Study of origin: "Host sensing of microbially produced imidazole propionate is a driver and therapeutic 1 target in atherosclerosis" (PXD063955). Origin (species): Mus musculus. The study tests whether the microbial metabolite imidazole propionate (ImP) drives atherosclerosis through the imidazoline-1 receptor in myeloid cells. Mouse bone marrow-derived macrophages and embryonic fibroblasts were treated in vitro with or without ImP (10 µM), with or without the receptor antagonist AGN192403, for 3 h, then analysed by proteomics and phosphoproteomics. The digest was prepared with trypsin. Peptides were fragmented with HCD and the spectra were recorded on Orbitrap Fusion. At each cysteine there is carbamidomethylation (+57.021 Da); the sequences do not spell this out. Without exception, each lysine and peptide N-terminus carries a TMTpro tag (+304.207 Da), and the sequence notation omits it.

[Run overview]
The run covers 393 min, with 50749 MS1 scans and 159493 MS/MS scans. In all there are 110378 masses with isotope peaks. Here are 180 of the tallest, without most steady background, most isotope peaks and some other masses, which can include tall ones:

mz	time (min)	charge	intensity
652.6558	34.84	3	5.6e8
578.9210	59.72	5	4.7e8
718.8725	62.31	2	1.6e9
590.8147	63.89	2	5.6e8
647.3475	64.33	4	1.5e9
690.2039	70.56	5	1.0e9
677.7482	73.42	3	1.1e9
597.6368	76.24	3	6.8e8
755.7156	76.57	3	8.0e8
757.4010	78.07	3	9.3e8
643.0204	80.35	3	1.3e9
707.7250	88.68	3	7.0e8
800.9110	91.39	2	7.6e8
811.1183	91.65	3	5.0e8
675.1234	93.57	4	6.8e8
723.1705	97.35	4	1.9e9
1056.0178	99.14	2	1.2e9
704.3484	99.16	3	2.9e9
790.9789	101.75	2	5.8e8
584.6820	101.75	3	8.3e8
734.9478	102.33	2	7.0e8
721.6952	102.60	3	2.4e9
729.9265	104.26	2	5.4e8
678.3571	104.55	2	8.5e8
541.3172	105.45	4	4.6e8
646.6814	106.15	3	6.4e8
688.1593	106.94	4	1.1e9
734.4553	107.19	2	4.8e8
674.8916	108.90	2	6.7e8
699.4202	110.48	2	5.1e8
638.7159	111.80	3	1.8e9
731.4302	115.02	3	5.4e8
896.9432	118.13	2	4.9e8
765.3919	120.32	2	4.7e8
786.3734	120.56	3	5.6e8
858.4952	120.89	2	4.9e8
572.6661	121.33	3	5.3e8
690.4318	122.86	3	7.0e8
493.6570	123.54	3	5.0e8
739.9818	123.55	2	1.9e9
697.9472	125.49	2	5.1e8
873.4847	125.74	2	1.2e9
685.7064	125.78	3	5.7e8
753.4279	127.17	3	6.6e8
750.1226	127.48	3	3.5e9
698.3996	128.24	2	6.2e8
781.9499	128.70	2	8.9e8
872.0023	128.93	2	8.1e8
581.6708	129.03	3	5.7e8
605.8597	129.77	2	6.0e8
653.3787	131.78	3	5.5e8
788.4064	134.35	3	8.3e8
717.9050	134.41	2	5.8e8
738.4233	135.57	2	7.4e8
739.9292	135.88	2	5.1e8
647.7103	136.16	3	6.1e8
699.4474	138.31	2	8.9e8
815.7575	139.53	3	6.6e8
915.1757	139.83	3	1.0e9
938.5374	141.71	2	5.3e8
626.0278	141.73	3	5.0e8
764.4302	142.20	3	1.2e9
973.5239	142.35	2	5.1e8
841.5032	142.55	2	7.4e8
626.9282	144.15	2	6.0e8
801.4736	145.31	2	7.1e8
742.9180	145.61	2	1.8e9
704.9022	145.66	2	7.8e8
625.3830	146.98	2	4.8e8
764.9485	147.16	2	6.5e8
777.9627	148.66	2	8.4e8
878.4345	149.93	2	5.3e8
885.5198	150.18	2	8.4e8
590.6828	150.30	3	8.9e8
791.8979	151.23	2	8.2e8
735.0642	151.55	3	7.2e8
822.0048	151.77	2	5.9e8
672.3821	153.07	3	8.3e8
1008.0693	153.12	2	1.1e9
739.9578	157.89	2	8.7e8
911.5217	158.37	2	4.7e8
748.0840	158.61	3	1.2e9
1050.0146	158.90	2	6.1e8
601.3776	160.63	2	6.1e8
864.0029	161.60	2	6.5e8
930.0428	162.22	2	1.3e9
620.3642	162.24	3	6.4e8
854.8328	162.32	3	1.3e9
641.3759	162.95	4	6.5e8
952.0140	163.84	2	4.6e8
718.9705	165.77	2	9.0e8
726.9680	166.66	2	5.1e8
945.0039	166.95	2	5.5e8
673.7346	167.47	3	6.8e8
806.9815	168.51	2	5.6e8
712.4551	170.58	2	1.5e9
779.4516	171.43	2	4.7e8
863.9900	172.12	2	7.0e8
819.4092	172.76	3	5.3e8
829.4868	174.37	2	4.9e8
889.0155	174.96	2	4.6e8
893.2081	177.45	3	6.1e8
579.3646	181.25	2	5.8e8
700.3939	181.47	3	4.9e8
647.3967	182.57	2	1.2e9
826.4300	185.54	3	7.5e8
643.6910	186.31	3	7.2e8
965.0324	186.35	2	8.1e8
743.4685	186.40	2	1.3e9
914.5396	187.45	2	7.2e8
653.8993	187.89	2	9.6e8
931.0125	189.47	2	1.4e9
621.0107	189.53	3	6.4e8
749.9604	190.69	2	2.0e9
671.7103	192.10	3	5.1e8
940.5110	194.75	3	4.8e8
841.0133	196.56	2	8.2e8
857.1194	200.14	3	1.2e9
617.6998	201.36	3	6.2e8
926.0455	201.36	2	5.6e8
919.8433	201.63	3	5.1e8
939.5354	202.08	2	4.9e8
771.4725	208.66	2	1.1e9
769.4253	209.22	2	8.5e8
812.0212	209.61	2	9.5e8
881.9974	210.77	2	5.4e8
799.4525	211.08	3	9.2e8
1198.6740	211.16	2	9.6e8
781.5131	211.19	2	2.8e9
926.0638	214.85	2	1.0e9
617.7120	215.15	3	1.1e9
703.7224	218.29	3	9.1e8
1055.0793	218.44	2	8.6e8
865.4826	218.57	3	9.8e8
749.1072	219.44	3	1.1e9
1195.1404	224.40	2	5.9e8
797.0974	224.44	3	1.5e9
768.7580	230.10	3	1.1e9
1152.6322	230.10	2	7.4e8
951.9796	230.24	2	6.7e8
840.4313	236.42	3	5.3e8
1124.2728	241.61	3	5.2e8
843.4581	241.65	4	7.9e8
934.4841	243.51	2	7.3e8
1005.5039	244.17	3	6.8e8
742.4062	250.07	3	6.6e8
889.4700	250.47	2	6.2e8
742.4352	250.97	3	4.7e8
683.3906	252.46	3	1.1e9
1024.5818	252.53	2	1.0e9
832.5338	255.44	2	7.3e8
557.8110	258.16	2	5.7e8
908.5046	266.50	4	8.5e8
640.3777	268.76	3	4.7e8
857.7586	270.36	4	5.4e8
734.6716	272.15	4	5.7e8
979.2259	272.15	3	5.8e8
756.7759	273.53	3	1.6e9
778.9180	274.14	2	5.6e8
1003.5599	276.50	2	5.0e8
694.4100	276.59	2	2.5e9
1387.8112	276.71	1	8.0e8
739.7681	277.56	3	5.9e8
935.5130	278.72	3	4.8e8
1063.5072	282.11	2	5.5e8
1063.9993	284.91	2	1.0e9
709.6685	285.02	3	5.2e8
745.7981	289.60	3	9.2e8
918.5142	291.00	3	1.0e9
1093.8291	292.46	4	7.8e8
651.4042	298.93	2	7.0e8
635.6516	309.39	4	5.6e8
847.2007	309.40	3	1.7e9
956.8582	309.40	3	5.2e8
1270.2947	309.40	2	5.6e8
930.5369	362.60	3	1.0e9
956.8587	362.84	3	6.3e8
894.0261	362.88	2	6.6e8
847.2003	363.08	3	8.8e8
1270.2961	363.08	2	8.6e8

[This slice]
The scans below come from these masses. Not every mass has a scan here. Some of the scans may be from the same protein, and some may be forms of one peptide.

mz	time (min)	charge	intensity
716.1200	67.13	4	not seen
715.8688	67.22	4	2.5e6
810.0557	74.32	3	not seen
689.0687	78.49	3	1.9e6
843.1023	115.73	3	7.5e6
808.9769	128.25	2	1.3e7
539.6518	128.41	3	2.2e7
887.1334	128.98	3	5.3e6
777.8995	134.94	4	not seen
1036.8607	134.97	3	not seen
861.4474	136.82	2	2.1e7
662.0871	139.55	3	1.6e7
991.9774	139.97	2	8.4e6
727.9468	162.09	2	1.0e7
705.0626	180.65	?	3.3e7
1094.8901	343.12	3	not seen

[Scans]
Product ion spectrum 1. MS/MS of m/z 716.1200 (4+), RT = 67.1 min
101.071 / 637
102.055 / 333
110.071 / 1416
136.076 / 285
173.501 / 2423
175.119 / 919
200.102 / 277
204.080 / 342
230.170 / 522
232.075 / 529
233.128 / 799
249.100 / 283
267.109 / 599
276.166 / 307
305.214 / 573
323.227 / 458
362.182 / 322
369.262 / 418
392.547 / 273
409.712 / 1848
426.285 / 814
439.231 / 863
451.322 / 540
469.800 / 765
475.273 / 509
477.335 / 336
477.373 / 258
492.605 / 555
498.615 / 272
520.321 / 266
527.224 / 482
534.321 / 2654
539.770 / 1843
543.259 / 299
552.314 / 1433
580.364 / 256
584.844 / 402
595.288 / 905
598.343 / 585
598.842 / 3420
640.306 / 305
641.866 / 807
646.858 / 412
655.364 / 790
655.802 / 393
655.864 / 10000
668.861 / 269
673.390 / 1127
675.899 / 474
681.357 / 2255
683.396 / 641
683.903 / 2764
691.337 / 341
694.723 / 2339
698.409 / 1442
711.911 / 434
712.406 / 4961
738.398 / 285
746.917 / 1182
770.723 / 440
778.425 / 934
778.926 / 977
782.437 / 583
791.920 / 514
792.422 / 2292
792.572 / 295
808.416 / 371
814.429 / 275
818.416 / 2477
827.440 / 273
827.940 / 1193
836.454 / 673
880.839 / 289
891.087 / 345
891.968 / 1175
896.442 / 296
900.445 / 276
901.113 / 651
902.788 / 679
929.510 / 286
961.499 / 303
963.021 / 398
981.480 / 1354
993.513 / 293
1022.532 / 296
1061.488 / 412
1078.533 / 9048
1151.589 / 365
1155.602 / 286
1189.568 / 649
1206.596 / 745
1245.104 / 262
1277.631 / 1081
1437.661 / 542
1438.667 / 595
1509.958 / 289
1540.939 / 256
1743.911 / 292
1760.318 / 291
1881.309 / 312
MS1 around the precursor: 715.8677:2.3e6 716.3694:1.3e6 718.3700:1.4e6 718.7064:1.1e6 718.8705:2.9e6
Fragment annotation: 175.119: y1+ +R | 276.166: y2+ +T | 439.231: y3+ +Y | 552.314: y4+ +I | 681.357: y5+ +E | 818.416: y6+ +H | 409.712: y6++ | 981.480: y7+ +Y | 1078.533: y8+ +P | 539.770: y8++ | 1206.596: y9+ +Q | 1277.631: y10+ +A | 1437.661: y11+ +C | 369.262: b1++ +K | 426.285: b3++ +GG | 469.800: b4++ +S | 534.321: b5++ +E | 598.842: b6++ +E | 655.864: b7++ +N | 712.406: b8++ +L | 792.422: b9++ +C | 827.940: b10++ +A | 891.968: b11++ +Q | 1189.568: y9-NH3+ | 595.288: y9-NH3++ | 646.858: b7-H2O++ | 200.102: internal-AQ | 204.080: internal-CA-CO | 232.075: internal-CA | 249.100: internal-HE-H2O | 267.109: internal-HE | 527.224: internal-PYHE | 543.259: internal-YHEI | 640.306: internal-PYHEI | 101.071: Q immonium | 102.055: E immonium | 110.071: H immonium | 136.076: Y immonium | 305.214: tag ion | 1438.667: y11+ isotope
Likeliest peptide: KGGSEENLCAQPYHEIYTR via the M+1 peak [near certain, 99%]
Protein: Lymphocyte antigen 75 (Ly75, Q60767)

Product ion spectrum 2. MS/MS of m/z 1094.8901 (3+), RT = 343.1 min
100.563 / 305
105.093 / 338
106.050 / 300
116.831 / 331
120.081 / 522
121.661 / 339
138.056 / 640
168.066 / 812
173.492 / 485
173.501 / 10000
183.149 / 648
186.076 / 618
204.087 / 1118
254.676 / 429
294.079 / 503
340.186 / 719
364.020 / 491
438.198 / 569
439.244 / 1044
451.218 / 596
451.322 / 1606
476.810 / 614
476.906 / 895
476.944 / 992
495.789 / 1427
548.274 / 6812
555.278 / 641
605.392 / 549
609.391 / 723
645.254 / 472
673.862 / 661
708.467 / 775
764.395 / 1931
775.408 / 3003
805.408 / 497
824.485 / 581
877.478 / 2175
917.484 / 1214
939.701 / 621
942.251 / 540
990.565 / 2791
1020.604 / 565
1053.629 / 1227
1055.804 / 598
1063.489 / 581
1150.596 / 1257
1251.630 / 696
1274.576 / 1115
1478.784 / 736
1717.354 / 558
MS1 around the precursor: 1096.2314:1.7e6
Fragment annotation: 451.322: y1+ +K | 609.391: y3+ +SA | 877.478: y5+ +HM | 439.244: y5++ | 990.565: y6+ +L | 495.789: y6++ | 1150.596: y7+ +C | 1053.629: b5+ | 120.081: F immonium
Likeliest peptide: RRLWHHFPM(+15.99)TFGDECLHMSAK via the M+2 peak [likely, 70%]
Protein: Lymphocyte antigen 75 (Ly75, Q60767), if the peptide is right

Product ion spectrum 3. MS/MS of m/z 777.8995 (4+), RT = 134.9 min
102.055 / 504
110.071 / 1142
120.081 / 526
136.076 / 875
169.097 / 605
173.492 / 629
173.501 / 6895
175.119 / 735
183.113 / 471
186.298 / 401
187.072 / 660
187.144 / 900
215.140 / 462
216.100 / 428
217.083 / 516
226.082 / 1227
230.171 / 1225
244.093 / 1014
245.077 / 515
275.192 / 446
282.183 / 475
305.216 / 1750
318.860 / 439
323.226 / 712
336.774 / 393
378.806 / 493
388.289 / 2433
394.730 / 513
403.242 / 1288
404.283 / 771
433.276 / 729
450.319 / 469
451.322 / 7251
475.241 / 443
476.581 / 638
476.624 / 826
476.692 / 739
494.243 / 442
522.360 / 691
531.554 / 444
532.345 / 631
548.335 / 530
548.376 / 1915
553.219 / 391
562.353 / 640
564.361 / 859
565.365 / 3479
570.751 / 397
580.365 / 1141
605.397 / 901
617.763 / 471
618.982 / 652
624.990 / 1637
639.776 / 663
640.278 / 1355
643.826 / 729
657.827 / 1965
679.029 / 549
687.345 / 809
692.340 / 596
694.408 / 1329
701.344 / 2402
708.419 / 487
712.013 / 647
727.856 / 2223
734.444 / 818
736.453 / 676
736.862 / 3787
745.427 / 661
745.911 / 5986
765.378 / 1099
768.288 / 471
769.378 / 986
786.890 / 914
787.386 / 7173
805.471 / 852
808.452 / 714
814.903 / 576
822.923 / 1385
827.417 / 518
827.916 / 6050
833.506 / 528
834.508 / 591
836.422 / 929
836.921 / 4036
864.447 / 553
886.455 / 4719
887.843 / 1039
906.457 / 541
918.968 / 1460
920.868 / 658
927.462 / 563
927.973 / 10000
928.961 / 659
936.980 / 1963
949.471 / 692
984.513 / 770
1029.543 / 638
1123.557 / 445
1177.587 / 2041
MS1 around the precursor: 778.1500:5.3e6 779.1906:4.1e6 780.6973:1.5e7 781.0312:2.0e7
Fragment annotation: 451.322: y1+ +K | 565.365: y2+ +N | 694.408: y3+ +E | 808.452: y4+ +N | 1123.557: y7+ +ADE | 433.276: b1+ +Q | 532.345: b2+ +V | 949.471: b5+ +CQE | 1177.587: b7+ +LD | 657.827: b8++ +H | 701.344: b9++ +S | 736.862: b10++ +A | 787.386: b11++ +T | 836.921: b12++ +V | 886.455: b13++ +V | 936.980: b14++ +T | 548.335: y2-NH3+ | 692.340: b9-H2O++ | 727.856: b10-H2O++ | 827.916: b12-H2O++ | 927.973: b14-H2O++ | 984.513: b15-H2O++ | 187.072: internal-AD | 187.144: internal-TI-CO | 215.140: internal-TI | 216.100: internal-EN-CO | 217.083: internal-DE-CO | 226.082: internal-EN-H2O | 244.093: internal-EN | 245.077: internal-DE | 102.055: E immonium | 110.071: H immonium | 305.216: tag ion
Likeliest peptide: QVCQELDHSATVVTIADENENK [near certain, 99%]
Protein: Lymphocyte antigen 75 (Ly75, Q60767)

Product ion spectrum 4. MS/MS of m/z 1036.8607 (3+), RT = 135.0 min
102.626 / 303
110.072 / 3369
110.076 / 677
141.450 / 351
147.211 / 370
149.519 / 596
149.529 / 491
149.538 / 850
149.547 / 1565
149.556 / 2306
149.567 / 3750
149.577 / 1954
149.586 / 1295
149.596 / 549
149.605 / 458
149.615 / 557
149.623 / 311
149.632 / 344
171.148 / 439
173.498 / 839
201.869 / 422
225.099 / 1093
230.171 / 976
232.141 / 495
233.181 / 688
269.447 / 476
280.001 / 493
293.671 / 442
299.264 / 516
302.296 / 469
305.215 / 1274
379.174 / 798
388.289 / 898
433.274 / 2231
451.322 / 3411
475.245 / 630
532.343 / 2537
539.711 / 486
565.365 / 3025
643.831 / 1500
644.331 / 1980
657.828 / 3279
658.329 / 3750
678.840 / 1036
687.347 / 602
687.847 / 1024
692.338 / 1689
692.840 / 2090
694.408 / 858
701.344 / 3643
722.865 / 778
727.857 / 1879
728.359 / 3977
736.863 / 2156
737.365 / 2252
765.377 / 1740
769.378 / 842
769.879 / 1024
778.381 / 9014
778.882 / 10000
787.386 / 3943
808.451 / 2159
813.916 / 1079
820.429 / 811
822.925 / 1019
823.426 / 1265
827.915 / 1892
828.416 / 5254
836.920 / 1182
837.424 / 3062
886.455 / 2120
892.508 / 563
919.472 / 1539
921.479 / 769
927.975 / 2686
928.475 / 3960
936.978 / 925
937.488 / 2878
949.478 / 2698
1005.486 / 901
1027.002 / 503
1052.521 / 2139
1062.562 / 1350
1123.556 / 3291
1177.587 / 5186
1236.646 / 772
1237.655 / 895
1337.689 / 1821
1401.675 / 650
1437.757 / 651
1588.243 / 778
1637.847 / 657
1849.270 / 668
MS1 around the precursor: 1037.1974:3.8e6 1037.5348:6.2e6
The same neutral mass as scan 3, in a different charge state and at about the same time. Shared peaks include scan 3's b12++, b13++, b14++, y1+, y2+, y3+, y4+ and y7+.
Fragment annotation: 451.322: y1+ +K | 565.365: y2+ +N | 694.408: y3+ +E | 808.451: y4+ +N | 937.488: y5+ +E | 1052.521: y6+ +D | 1123.556: y7+ +A | 1236.646: y8+ +I | 1337.689: y9+ +T | 433.274: b1+ +Q | 532.343: b2+ +V | 820.429: b4+ +CQ | 949.478: b5+ +E | 1062.562: b6+ +L | 1177.587: b7+ +D | 657.828: b8++ +H | 1401.675: b9+ +S | 701.344: b9++ | 736.863: b10++ +A | 787.386: b11++ +T | 836.920: b12++ +V | 886.455: b13++ +V | 936.978: b14++ +T | 692.338: b9-H2O++ | 727.857: b10-H2O++ | 778.381: b11-H2O++ | 827.915: b12-H2O++ | 927.975: b14-H2O++ | 921.479: a5+ | 225.099: internal-HS | 110.072: H immonium | 305.215: tag ion | 658.329: b8++ isotope | 692.840: b9-H2O++ isotope | 737.365: b10++ isotope | 778.882: b11-H2O++ isotope | 928.475: b14-H2O++ isotope | 1237.655: y8+ isotope
Likeliest peptide: QVCQELDHSATVVTIADENENK [near certain, 99%]
Protein: Lymphocyte antigen 75 (Ly75, Q60767)

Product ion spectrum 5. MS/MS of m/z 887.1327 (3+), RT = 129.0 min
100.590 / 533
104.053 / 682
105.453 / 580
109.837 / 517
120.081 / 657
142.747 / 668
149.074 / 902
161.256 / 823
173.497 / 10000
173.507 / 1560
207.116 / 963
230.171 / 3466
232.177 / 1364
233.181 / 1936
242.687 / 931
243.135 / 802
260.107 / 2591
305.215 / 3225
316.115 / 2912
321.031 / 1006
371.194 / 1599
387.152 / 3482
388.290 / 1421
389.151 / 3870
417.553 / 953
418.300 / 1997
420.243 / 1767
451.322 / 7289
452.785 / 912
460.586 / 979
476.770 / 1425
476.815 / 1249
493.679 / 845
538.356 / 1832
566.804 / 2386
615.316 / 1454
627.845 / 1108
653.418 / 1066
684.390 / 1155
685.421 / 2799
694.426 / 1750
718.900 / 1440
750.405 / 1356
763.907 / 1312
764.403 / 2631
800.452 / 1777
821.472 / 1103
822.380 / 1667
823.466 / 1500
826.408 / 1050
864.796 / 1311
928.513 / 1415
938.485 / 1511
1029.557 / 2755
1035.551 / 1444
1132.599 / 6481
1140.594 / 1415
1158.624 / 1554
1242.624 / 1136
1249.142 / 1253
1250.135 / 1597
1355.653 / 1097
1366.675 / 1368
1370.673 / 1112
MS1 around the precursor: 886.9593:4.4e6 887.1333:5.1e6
Fragment annotation: 451.322: y1+ +K | 694.426: y3+ +GW | 823.466: y4+ +E | 938.485: y5+ +D | 1035.551: y6+ +P | 1132.599: y7+ +P | 566.804: y7++ | 420.243: b1+ +D | 822.380: b5+ | 627.845: b6++ +K | 684.390: b7++ +L | 764.403: b8++ +C | 305.215: tag ion
Likeliest peptide: DAESDKLCPPDEGWK [near certain, 99%]
Protein: Lymphocyte antigen 75 (Ly75, Q60767)

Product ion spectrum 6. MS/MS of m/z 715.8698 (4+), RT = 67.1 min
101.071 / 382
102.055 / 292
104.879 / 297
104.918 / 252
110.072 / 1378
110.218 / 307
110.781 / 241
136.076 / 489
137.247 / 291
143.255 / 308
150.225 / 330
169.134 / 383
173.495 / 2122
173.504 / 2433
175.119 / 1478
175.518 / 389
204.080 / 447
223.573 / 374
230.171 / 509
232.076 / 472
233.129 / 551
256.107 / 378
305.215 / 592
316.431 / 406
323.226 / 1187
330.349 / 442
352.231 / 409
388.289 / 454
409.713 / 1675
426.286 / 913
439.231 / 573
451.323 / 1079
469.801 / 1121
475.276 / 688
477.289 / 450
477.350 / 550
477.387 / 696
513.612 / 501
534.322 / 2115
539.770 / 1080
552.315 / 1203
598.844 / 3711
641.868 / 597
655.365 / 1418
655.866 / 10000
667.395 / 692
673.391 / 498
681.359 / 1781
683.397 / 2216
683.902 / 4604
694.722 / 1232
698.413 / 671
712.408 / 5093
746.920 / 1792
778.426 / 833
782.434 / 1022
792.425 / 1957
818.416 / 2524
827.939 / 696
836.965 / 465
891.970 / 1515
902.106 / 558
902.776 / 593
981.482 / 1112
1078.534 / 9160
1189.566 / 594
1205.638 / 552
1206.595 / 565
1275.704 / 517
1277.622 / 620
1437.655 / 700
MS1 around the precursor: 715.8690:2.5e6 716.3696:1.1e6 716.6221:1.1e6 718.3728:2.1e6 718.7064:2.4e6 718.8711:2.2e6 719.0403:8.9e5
Fragment annotation: 175.119: y1+ +R | 439.231: y3+ +YT | 552.315: y4+ +I | 681.359: y5+ +E | 818.416: y6+ +H | 409.713: y6++ | 981.482: y7+ +Y | 1078.534: y8+ +P | 539.770: y8++ | 1206.595: y9+ +Q | 1277.622: y10+ +A | 1437.655: y11+ +C | 426.286: b3++ +KGG | 469.801: b4++ +S | 534.322: b5++ +E | 598.844: b6++ +E | 655.866: b7++ +N | 712.408: b8++ +L | 792.425: b9++ +C | 827.939: b10++ +A | 891.970: b11++ +Q | 1189.566: y9-NH3+ | 204.080: internal-CA-CO | 232.076: internal-CA | 101.071: Q immonium | 102.055: E immonium | 110.072: H immonium | 136.076: Y immonium | 305.215: tag ion
Likeliest peptide: KGGSEENLCAQPYHEIYTR [near certain, 99%]
Protein: Lymphocyte antigen 75 (Ly75, Q60767)

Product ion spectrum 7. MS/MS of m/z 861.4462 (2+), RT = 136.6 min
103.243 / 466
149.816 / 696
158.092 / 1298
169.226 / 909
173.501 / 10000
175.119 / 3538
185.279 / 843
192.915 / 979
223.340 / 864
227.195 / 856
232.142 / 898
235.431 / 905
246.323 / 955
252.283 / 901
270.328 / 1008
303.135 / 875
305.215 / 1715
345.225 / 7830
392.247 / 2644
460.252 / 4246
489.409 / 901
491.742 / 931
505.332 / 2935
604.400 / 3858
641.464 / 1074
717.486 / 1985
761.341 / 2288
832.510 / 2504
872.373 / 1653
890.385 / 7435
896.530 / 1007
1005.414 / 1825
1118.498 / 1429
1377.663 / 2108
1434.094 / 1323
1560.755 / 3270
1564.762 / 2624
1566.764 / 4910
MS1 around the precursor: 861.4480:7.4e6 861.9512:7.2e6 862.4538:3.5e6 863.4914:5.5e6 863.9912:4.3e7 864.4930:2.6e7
Fragment annotation: 175.119: y1+ +R | 232.142: y2+ +G | 345.225: y3+ +L | 460.252: y4+ +D | 761.341: y7+ +GED | 890.385: y8+ +E | 1005.414: y9+ +D | 1118.498: y10+ +I | 392.247: b1+ +S | 505.332: b2+ +L | 604.400: b3+ +V | 717.486: b4+ +I | 832.510: b5+ +D | 1377.663: b10+ | 158.092: y1-NH3+ | 872.373: y8-H2O+ | 305.215: tag ion
Likeliest peptide: SLVIDEGEDDLGR [near certain, 99%]
Protein: Copper chaperone for superoxide dismutase (Ccs, Q9WU84)

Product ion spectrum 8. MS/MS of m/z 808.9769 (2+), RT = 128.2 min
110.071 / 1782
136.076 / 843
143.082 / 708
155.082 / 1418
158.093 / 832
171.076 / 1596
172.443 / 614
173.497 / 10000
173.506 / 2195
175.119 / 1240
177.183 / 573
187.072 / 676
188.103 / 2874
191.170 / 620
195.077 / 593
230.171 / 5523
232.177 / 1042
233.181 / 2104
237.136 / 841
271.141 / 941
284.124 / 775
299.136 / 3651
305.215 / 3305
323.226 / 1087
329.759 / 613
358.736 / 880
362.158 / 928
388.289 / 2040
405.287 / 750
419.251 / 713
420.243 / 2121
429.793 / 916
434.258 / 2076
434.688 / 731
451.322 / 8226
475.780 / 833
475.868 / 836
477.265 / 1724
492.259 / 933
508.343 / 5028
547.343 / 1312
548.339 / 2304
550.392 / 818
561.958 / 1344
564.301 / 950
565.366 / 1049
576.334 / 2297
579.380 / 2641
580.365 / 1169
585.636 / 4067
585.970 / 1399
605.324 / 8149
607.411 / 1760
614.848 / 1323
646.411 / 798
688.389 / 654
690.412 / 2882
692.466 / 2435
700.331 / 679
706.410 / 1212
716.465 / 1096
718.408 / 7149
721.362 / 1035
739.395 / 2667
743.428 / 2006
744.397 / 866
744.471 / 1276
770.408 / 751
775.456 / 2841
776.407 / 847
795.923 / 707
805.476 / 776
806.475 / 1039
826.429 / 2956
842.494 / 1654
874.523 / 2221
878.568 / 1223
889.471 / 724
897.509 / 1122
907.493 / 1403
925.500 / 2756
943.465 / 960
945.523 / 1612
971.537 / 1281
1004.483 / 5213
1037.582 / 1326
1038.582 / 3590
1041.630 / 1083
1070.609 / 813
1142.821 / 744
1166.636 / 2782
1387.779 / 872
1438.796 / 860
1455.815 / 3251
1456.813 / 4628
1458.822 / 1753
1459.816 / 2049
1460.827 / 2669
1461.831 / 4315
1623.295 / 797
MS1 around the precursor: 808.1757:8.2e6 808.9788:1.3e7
Fragment annotation: 451.322: y1+ +K | 579.380: y2+ +Q | 692.466: y3+ +I | 878.568: y5+ +SV | 1041.630: y6+ +Y | 420.243: b1+ +D | 477.265: b2+ +G | 576.334: b3+ +V | 739.395: b4+ +Y | 826.429: b5+ +S | 925.500: b6+ +V | 1038.582: b7+ +I | 1166.636: b8+ +Q | 907.493: b6-H2O+ | 548.339: a3+ | 897.509: a6+ | 136.076: Y immonium | 305.215: tag ion
Likeliest peptide: DGVYSVIQK [near certain, 99%]
Protein: Lymphocyte antigen 75 (Ly75, Q60767)

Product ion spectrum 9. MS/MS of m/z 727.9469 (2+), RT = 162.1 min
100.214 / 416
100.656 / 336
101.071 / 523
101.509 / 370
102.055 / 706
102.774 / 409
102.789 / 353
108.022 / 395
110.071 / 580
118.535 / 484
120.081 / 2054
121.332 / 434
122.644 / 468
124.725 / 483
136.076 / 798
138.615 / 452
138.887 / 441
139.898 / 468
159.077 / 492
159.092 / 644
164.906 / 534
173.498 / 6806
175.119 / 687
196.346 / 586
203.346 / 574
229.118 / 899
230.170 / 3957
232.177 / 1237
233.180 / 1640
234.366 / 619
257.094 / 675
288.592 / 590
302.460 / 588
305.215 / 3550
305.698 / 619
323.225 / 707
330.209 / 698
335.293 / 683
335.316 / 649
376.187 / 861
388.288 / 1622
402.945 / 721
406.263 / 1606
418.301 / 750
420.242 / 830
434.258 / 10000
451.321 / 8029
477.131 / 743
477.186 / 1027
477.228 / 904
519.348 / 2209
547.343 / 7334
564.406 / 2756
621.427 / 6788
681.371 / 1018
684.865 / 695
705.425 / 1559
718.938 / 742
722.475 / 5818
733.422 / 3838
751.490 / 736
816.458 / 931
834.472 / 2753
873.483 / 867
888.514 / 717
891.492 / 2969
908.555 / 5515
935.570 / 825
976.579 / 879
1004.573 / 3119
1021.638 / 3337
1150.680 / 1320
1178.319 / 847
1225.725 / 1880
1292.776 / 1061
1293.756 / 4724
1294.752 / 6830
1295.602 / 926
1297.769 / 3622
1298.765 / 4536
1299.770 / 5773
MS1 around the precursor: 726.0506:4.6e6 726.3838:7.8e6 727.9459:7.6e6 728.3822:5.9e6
Fragment annotation: 451.321: y1+ +K | 564.406: y2+ +L | 621.427: y3+ +G | 722.475: y4+ +T | 908.555: y5+ +W | 1021.638: y6+ +I | 434.258: b1+ +E | 547.343: b2+ +I | 733.422: b3+ +W | 834.472: b4+ +T | 891.492: b5+ +G | 1004.573: b6+ +L | 816.458: b4-H2O+ | 873.483: b5-H2O+ | 406.263: a1+ | 519.348: a2+ | 705.425: a3+ | 976.579: a6+ | 718.938: precursor-H2O++ | 159.077: internal-TG | 102.055: E immonium | 159.092: W immonium | 305.215: tag ion
Likeliest peptide: EIWTGLK [very likely, 95%]
Protein: Lymphocyte antigen 75 (Ly75, Q60767) (or a close relative)

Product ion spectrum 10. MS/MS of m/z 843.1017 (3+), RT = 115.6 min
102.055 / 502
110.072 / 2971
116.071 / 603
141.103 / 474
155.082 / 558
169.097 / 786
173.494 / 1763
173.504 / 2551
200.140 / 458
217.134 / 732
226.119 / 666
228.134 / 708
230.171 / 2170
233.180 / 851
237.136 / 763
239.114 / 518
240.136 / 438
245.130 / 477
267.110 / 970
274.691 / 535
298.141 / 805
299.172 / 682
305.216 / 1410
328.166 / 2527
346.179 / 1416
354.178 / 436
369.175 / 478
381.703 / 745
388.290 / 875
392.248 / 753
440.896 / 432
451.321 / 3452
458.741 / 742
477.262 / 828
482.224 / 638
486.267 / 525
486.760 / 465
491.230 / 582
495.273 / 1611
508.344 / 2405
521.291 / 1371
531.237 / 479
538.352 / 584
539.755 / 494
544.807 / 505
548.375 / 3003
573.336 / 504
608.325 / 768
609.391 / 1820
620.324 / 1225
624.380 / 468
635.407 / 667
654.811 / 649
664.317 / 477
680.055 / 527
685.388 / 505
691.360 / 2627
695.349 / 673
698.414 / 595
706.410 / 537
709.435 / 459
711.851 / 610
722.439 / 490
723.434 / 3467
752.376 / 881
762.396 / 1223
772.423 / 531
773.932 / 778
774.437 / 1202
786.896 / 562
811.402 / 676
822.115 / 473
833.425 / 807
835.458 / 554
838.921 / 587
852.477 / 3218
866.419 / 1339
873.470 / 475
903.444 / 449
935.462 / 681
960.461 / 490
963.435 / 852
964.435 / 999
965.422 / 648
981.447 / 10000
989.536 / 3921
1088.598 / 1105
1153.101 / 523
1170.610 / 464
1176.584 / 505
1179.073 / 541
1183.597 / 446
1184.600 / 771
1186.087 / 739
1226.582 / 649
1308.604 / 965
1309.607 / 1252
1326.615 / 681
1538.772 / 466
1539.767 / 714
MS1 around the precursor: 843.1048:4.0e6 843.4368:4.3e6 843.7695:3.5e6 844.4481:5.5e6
Fragment annotation: 451.321: y1+ +K | 508.344: y2+ +G | 609.391: y3+ +T | 723.434: y4+ +N | 852.477: y5+ +E | 989.536: y6+ +H | 495.273: y6++ | 1088.598: y7+ +V | 544.807: y7++ | 773.932: y11++ | 392.248: b1+ +S | 521.291: b2+ +E | 608.325: b3+ +S | 695.349: b4+ +S | 752.376: b5+ +G | 866.419: b6+ +N | 981.447: b7+ +D | 1326.615: b10+ +PFT | 1538.772: b12+ +IV | 706.410: y4-NH3+ | 835.458: y5-NH3+ | 486.267: y6-H2O++ | 486.760: y6-NH3++ | 963.435: b7-H2O+ | 1308.604: b10-H2O+ | 217.134: internal-PF-CO | 237.136: internal-VH | 239.114: internal-HE-CO | 245.130: internal-PF | 267.110: internal-HE | 328.166: internal-PFT-H2O | 346.179: internal-PFT | 102.055: E immonium | 110.072: H immonium | 305.216: tag ion | 774.437: y11++ isotope | 964.435: b7-H2O+ isotope | 1309.607: b10-H2O+ isotope | 1539.767: b12+ isotope
Likeliest peptide: SESSGNDPFTIVHENTGK [near certain, 99%]
Protein: Lymphocyte antigen 75 (Ly75, Q60767)

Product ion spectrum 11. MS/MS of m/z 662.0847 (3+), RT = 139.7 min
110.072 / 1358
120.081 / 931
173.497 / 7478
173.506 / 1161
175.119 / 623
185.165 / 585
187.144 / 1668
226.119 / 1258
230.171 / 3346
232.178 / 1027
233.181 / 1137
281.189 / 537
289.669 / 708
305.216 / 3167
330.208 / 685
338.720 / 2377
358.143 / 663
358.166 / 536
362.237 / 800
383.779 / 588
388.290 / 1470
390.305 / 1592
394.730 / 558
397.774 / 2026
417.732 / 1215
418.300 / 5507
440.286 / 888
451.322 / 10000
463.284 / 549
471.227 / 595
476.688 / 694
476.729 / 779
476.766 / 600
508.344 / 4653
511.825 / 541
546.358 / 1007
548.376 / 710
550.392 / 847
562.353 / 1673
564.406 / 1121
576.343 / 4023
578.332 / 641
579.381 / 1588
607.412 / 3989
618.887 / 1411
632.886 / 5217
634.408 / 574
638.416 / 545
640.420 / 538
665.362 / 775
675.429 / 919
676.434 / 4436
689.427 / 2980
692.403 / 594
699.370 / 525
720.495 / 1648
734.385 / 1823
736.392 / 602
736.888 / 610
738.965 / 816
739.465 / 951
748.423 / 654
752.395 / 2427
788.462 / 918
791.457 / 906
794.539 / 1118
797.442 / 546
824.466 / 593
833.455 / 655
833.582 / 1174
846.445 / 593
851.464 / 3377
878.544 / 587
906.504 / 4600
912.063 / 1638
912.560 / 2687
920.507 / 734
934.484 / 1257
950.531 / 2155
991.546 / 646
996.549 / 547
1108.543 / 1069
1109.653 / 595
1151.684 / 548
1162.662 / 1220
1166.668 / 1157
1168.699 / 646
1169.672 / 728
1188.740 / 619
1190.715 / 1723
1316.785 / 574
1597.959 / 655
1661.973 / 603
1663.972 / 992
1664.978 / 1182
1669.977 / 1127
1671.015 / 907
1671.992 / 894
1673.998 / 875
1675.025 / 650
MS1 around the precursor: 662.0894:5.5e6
Fragment annotation: 451.322: y1+ +K | 508.344: y2+ +G | 607.412: y3+ +V | 720.495: y4+ +I | 833.582: y5+ +L | 1190.715: y8+ +PME | 362.237: b1+ +G | 794.539: b2+ +K | 397.774: b2++ | 511.825: b4++ +PM | 1151.684: b5+ +E | 576.343: b5++ | 632.886: b6++ +L | 689.427: b7++ +I | 738.965: b8++ +V | 358.143: internal-PME | 471.227: internal-PMEL | 305.216: tag ion | 739.465: b8++ isotope
Likeliest peptide: GKPMELIVGK [near certain, 99%]
Protein: AH receptor-interacting protein (Aip, O08915)

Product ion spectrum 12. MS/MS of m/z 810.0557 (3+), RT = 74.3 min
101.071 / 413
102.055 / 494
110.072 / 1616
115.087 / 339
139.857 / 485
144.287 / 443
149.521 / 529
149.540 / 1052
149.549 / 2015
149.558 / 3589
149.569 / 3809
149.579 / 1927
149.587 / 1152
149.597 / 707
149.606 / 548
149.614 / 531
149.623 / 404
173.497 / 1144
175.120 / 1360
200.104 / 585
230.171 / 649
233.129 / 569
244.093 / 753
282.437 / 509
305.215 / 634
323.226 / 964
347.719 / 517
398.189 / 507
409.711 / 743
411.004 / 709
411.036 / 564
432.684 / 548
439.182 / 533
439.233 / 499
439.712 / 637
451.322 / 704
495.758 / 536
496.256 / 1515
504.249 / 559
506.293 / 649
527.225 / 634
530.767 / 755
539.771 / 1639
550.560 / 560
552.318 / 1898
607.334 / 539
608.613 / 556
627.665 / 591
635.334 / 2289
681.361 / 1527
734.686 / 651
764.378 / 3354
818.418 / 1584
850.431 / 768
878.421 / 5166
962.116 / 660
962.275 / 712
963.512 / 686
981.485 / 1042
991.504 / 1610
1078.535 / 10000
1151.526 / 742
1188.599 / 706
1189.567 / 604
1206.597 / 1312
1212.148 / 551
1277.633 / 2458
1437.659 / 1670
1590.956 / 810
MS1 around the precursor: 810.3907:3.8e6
Against scan 6, this peptide measures about 432.30 Da lighter. Recurring here: scan 6's y6+, y6++, y7+, y8+, y8++, y9+, y10+ and y11+.
Fragment annotation: 175.120: y1+ +R | 439.233: y3+ +YT | 552.318: y4+ +I | 681.361: y5+ +E | 818.418: y6+ +H | 409.711: y6++ | 981.485: y7+ +Y | 1078.535: y8+ +P | 539.771: y8++ | 1206.597: y9+ +Q | 1277.633: y10+ +A | 1437.659: y11+ +C | 506.293: b3+ +GGS | 635.334: b4+ +E | 764.378: b5+ +E | 878.421: b6+ +N | 991.504: b7+ +L | 1151.526: b8+ +C | 530.767: y8-H2O++ | 1189.567: y9-NH3+ | 850.431: a6+ | 963.512: a7+ | 200.104: internal-AQ | 244.093: internal-EN | 527.225: internal-PYHE | 101.071: Q immonium | 102.055: E immonium | 110.072: H immonium | 305.215: tag ion
Likeliest peptide: GGSEENLCAQPYHEIYTR [near certain, 99%]
Protein: Lymphocyte antigen 75 (Ly75, Q60767)

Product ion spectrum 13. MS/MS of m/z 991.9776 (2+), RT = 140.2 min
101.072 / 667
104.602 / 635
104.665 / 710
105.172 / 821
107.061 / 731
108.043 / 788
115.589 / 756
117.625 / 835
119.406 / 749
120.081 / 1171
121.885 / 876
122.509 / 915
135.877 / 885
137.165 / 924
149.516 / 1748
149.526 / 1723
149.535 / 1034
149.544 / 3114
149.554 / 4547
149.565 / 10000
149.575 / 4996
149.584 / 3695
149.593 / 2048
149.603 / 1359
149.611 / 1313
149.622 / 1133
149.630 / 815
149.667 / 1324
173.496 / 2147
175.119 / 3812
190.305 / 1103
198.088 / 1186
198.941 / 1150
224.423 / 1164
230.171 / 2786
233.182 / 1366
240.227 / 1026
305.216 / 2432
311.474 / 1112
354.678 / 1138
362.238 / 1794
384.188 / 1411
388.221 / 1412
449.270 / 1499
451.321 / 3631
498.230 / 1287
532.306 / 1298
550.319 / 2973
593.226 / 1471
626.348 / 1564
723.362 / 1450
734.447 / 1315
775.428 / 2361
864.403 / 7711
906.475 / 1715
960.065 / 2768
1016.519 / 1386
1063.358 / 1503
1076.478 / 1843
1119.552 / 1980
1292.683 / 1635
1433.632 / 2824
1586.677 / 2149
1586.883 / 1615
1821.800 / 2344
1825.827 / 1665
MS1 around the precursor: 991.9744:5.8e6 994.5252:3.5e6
Fragment annotation: 175.119: y1+ +R | 864.403: y6+ | 1076.478: y8+ +PD | 362.238: b1+ +G | 449.270: b2+ +S | 550.319: b3+ +T | 775.428: b5+ +PQ | 906.475: b6+ +M | 384.188: y3-NH3+ | 498.230: y4-NH3+ | 532.306: b3-H2O+ | 101.072: Q immonium | 305.216: tag ion
Likeliest peptide: GSTPQMPDWYNPER via the M+1 peak [near certain, 99%]
Protein: Lymphocyte antigen 75 (Ly75, Q60767)

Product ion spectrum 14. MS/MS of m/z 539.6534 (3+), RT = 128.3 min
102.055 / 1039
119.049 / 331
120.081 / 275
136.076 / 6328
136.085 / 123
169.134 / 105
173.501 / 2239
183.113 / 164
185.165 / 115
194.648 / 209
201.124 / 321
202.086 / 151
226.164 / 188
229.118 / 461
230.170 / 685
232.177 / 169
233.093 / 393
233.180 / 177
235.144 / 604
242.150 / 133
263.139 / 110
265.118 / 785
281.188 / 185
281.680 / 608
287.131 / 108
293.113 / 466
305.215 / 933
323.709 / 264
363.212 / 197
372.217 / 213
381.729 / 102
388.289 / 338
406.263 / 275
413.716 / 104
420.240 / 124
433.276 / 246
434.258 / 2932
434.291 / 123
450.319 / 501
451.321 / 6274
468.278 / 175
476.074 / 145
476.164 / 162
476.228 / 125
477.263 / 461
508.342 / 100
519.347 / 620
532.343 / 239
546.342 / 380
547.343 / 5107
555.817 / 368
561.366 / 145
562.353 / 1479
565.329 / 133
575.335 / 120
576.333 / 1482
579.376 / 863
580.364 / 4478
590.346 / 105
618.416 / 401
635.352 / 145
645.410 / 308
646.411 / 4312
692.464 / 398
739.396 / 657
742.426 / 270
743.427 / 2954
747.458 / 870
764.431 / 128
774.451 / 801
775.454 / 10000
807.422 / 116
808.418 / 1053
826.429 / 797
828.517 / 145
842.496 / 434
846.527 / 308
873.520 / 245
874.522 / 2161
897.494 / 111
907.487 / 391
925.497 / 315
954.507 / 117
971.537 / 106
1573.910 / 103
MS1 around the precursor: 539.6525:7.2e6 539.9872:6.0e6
The same neutral mass as scan 8, in a different charge state and at about the same time. Shared peaks include scan 8's b2+, b3+, b4+, b5+, b6+, y1+, y2+ and y3+.
Fragment annotation: 451.321: y1+ +K | 226.164: y1++ | 579.376: y2+ +Q | 692.464: y3+ +I | 420.240: b1+ +D | 477.263: b2+ +G | 576.333: b3+ +V | 739.396: b4+ +Y | 826.429: b5+ +S | 925.497: b6+ +V | 434.291: y1-NH3+ | 561.366: y2-H2O+ | 562.353: y2-NH3+ | 281.680: y2-NH3++ | 808.418: b5-H2O+ | 907.487: b6-H2O+ | 136.076: Y immonium | 305.215: tag ion
Likeliest peptide: DGVYSVIQK [near certain, 99%]
Protein: Lymphocyte antigen 75 (Ly75, Q60767)

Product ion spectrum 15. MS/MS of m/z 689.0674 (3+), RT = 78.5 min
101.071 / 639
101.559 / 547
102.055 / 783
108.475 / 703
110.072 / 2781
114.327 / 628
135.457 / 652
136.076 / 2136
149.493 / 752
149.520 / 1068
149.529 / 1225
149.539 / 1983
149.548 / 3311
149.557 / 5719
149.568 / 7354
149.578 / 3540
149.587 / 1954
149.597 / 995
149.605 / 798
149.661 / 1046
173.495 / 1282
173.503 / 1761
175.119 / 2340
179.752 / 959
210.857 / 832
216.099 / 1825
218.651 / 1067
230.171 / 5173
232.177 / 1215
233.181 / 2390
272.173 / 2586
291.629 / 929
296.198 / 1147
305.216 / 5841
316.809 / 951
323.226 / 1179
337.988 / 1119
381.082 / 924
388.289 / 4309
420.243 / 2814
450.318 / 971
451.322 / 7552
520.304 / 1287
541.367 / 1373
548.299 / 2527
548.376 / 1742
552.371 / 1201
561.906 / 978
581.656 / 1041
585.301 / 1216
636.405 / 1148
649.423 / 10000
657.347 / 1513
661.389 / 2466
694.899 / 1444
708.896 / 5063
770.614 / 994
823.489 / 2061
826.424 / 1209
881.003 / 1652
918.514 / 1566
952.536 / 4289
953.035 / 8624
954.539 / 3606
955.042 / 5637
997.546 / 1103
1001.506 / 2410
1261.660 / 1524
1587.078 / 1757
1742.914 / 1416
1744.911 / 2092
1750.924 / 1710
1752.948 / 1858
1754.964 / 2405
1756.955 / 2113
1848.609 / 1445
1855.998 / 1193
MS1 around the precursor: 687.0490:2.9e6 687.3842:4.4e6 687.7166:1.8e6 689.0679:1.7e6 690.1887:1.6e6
Fragment annotation: 451.322: y1+ +K | 552.371: y2+ +T | 649.423: y3+ +P | 541.367: y4++ +K | 823.489: y9++ | 420.243: b1+ +D | 548.299: b3+ +GA | 661.389: b4+ +I | 708.896: b7++ +CYK | 520.304: a3+ | 136.076: Y immonium | 305.216: tag ion
Likeliest peptide: DGAICYKPTK [near certain, 99%]
Protein: Lymphocyte antigen 75 (Ly75, Q60767)

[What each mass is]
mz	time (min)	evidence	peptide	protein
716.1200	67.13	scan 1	KGGSEENLCAQPYHEIYTR via the M+1 peak	Ly75
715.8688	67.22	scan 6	KGGSEENLCAQPYHEIYTR	Ly75
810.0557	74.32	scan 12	GGSEENLCAQPYHEIYTR	Ly75
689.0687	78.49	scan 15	DGAICYKPTK	Ly75
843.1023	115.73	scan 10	SESSGNDPFTIVHENTGK	Ly75
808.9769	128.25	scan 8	DGVYSVIQK	Ly75
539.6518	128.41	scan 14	DGVYSVIQK	Ly75
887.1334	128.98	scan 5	DAESDKLCPPDEGWK	Ly75
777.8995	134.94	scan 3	QVCQELDHSATVVTIADENENK	Ly75
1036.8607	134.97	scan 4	QVCQELDHSATVVTIADENENK	Ly75
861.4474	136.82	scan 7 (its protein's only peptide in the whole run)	SLVIDEGEDDLGR	Ccs (rests on one peptide)
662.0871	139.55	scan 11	GKPMELIVGK	Aip
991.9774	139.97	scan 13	GSTPQMPDWYNPER via the M+1 peak	Ly75
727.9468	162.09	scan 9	EIWTGLK	Ly75 (or a close relative)
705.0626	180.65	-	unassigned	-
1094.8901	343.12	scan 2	RRLWHHFPM(+15.99)TFGDECLHMSAK via the M+2 peak (uncertain)	Ly75, if the peptide is right

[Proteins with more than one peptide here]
- Scans 1, 3, 4, 5, 6, 8, 9, 10, 12, 13, 14 and 15: 9 peptides of Lymphocyte antigen 75 (Ly75, Q60767). These scans cover residues 28-45, 142-160, 420-426, 494-508, 795-808, 1404-1412, 1508-1517 and 1562-1583 of its 1723 residues. 1 of the peptides could also come from a close relative. Scan 2 may belong here too.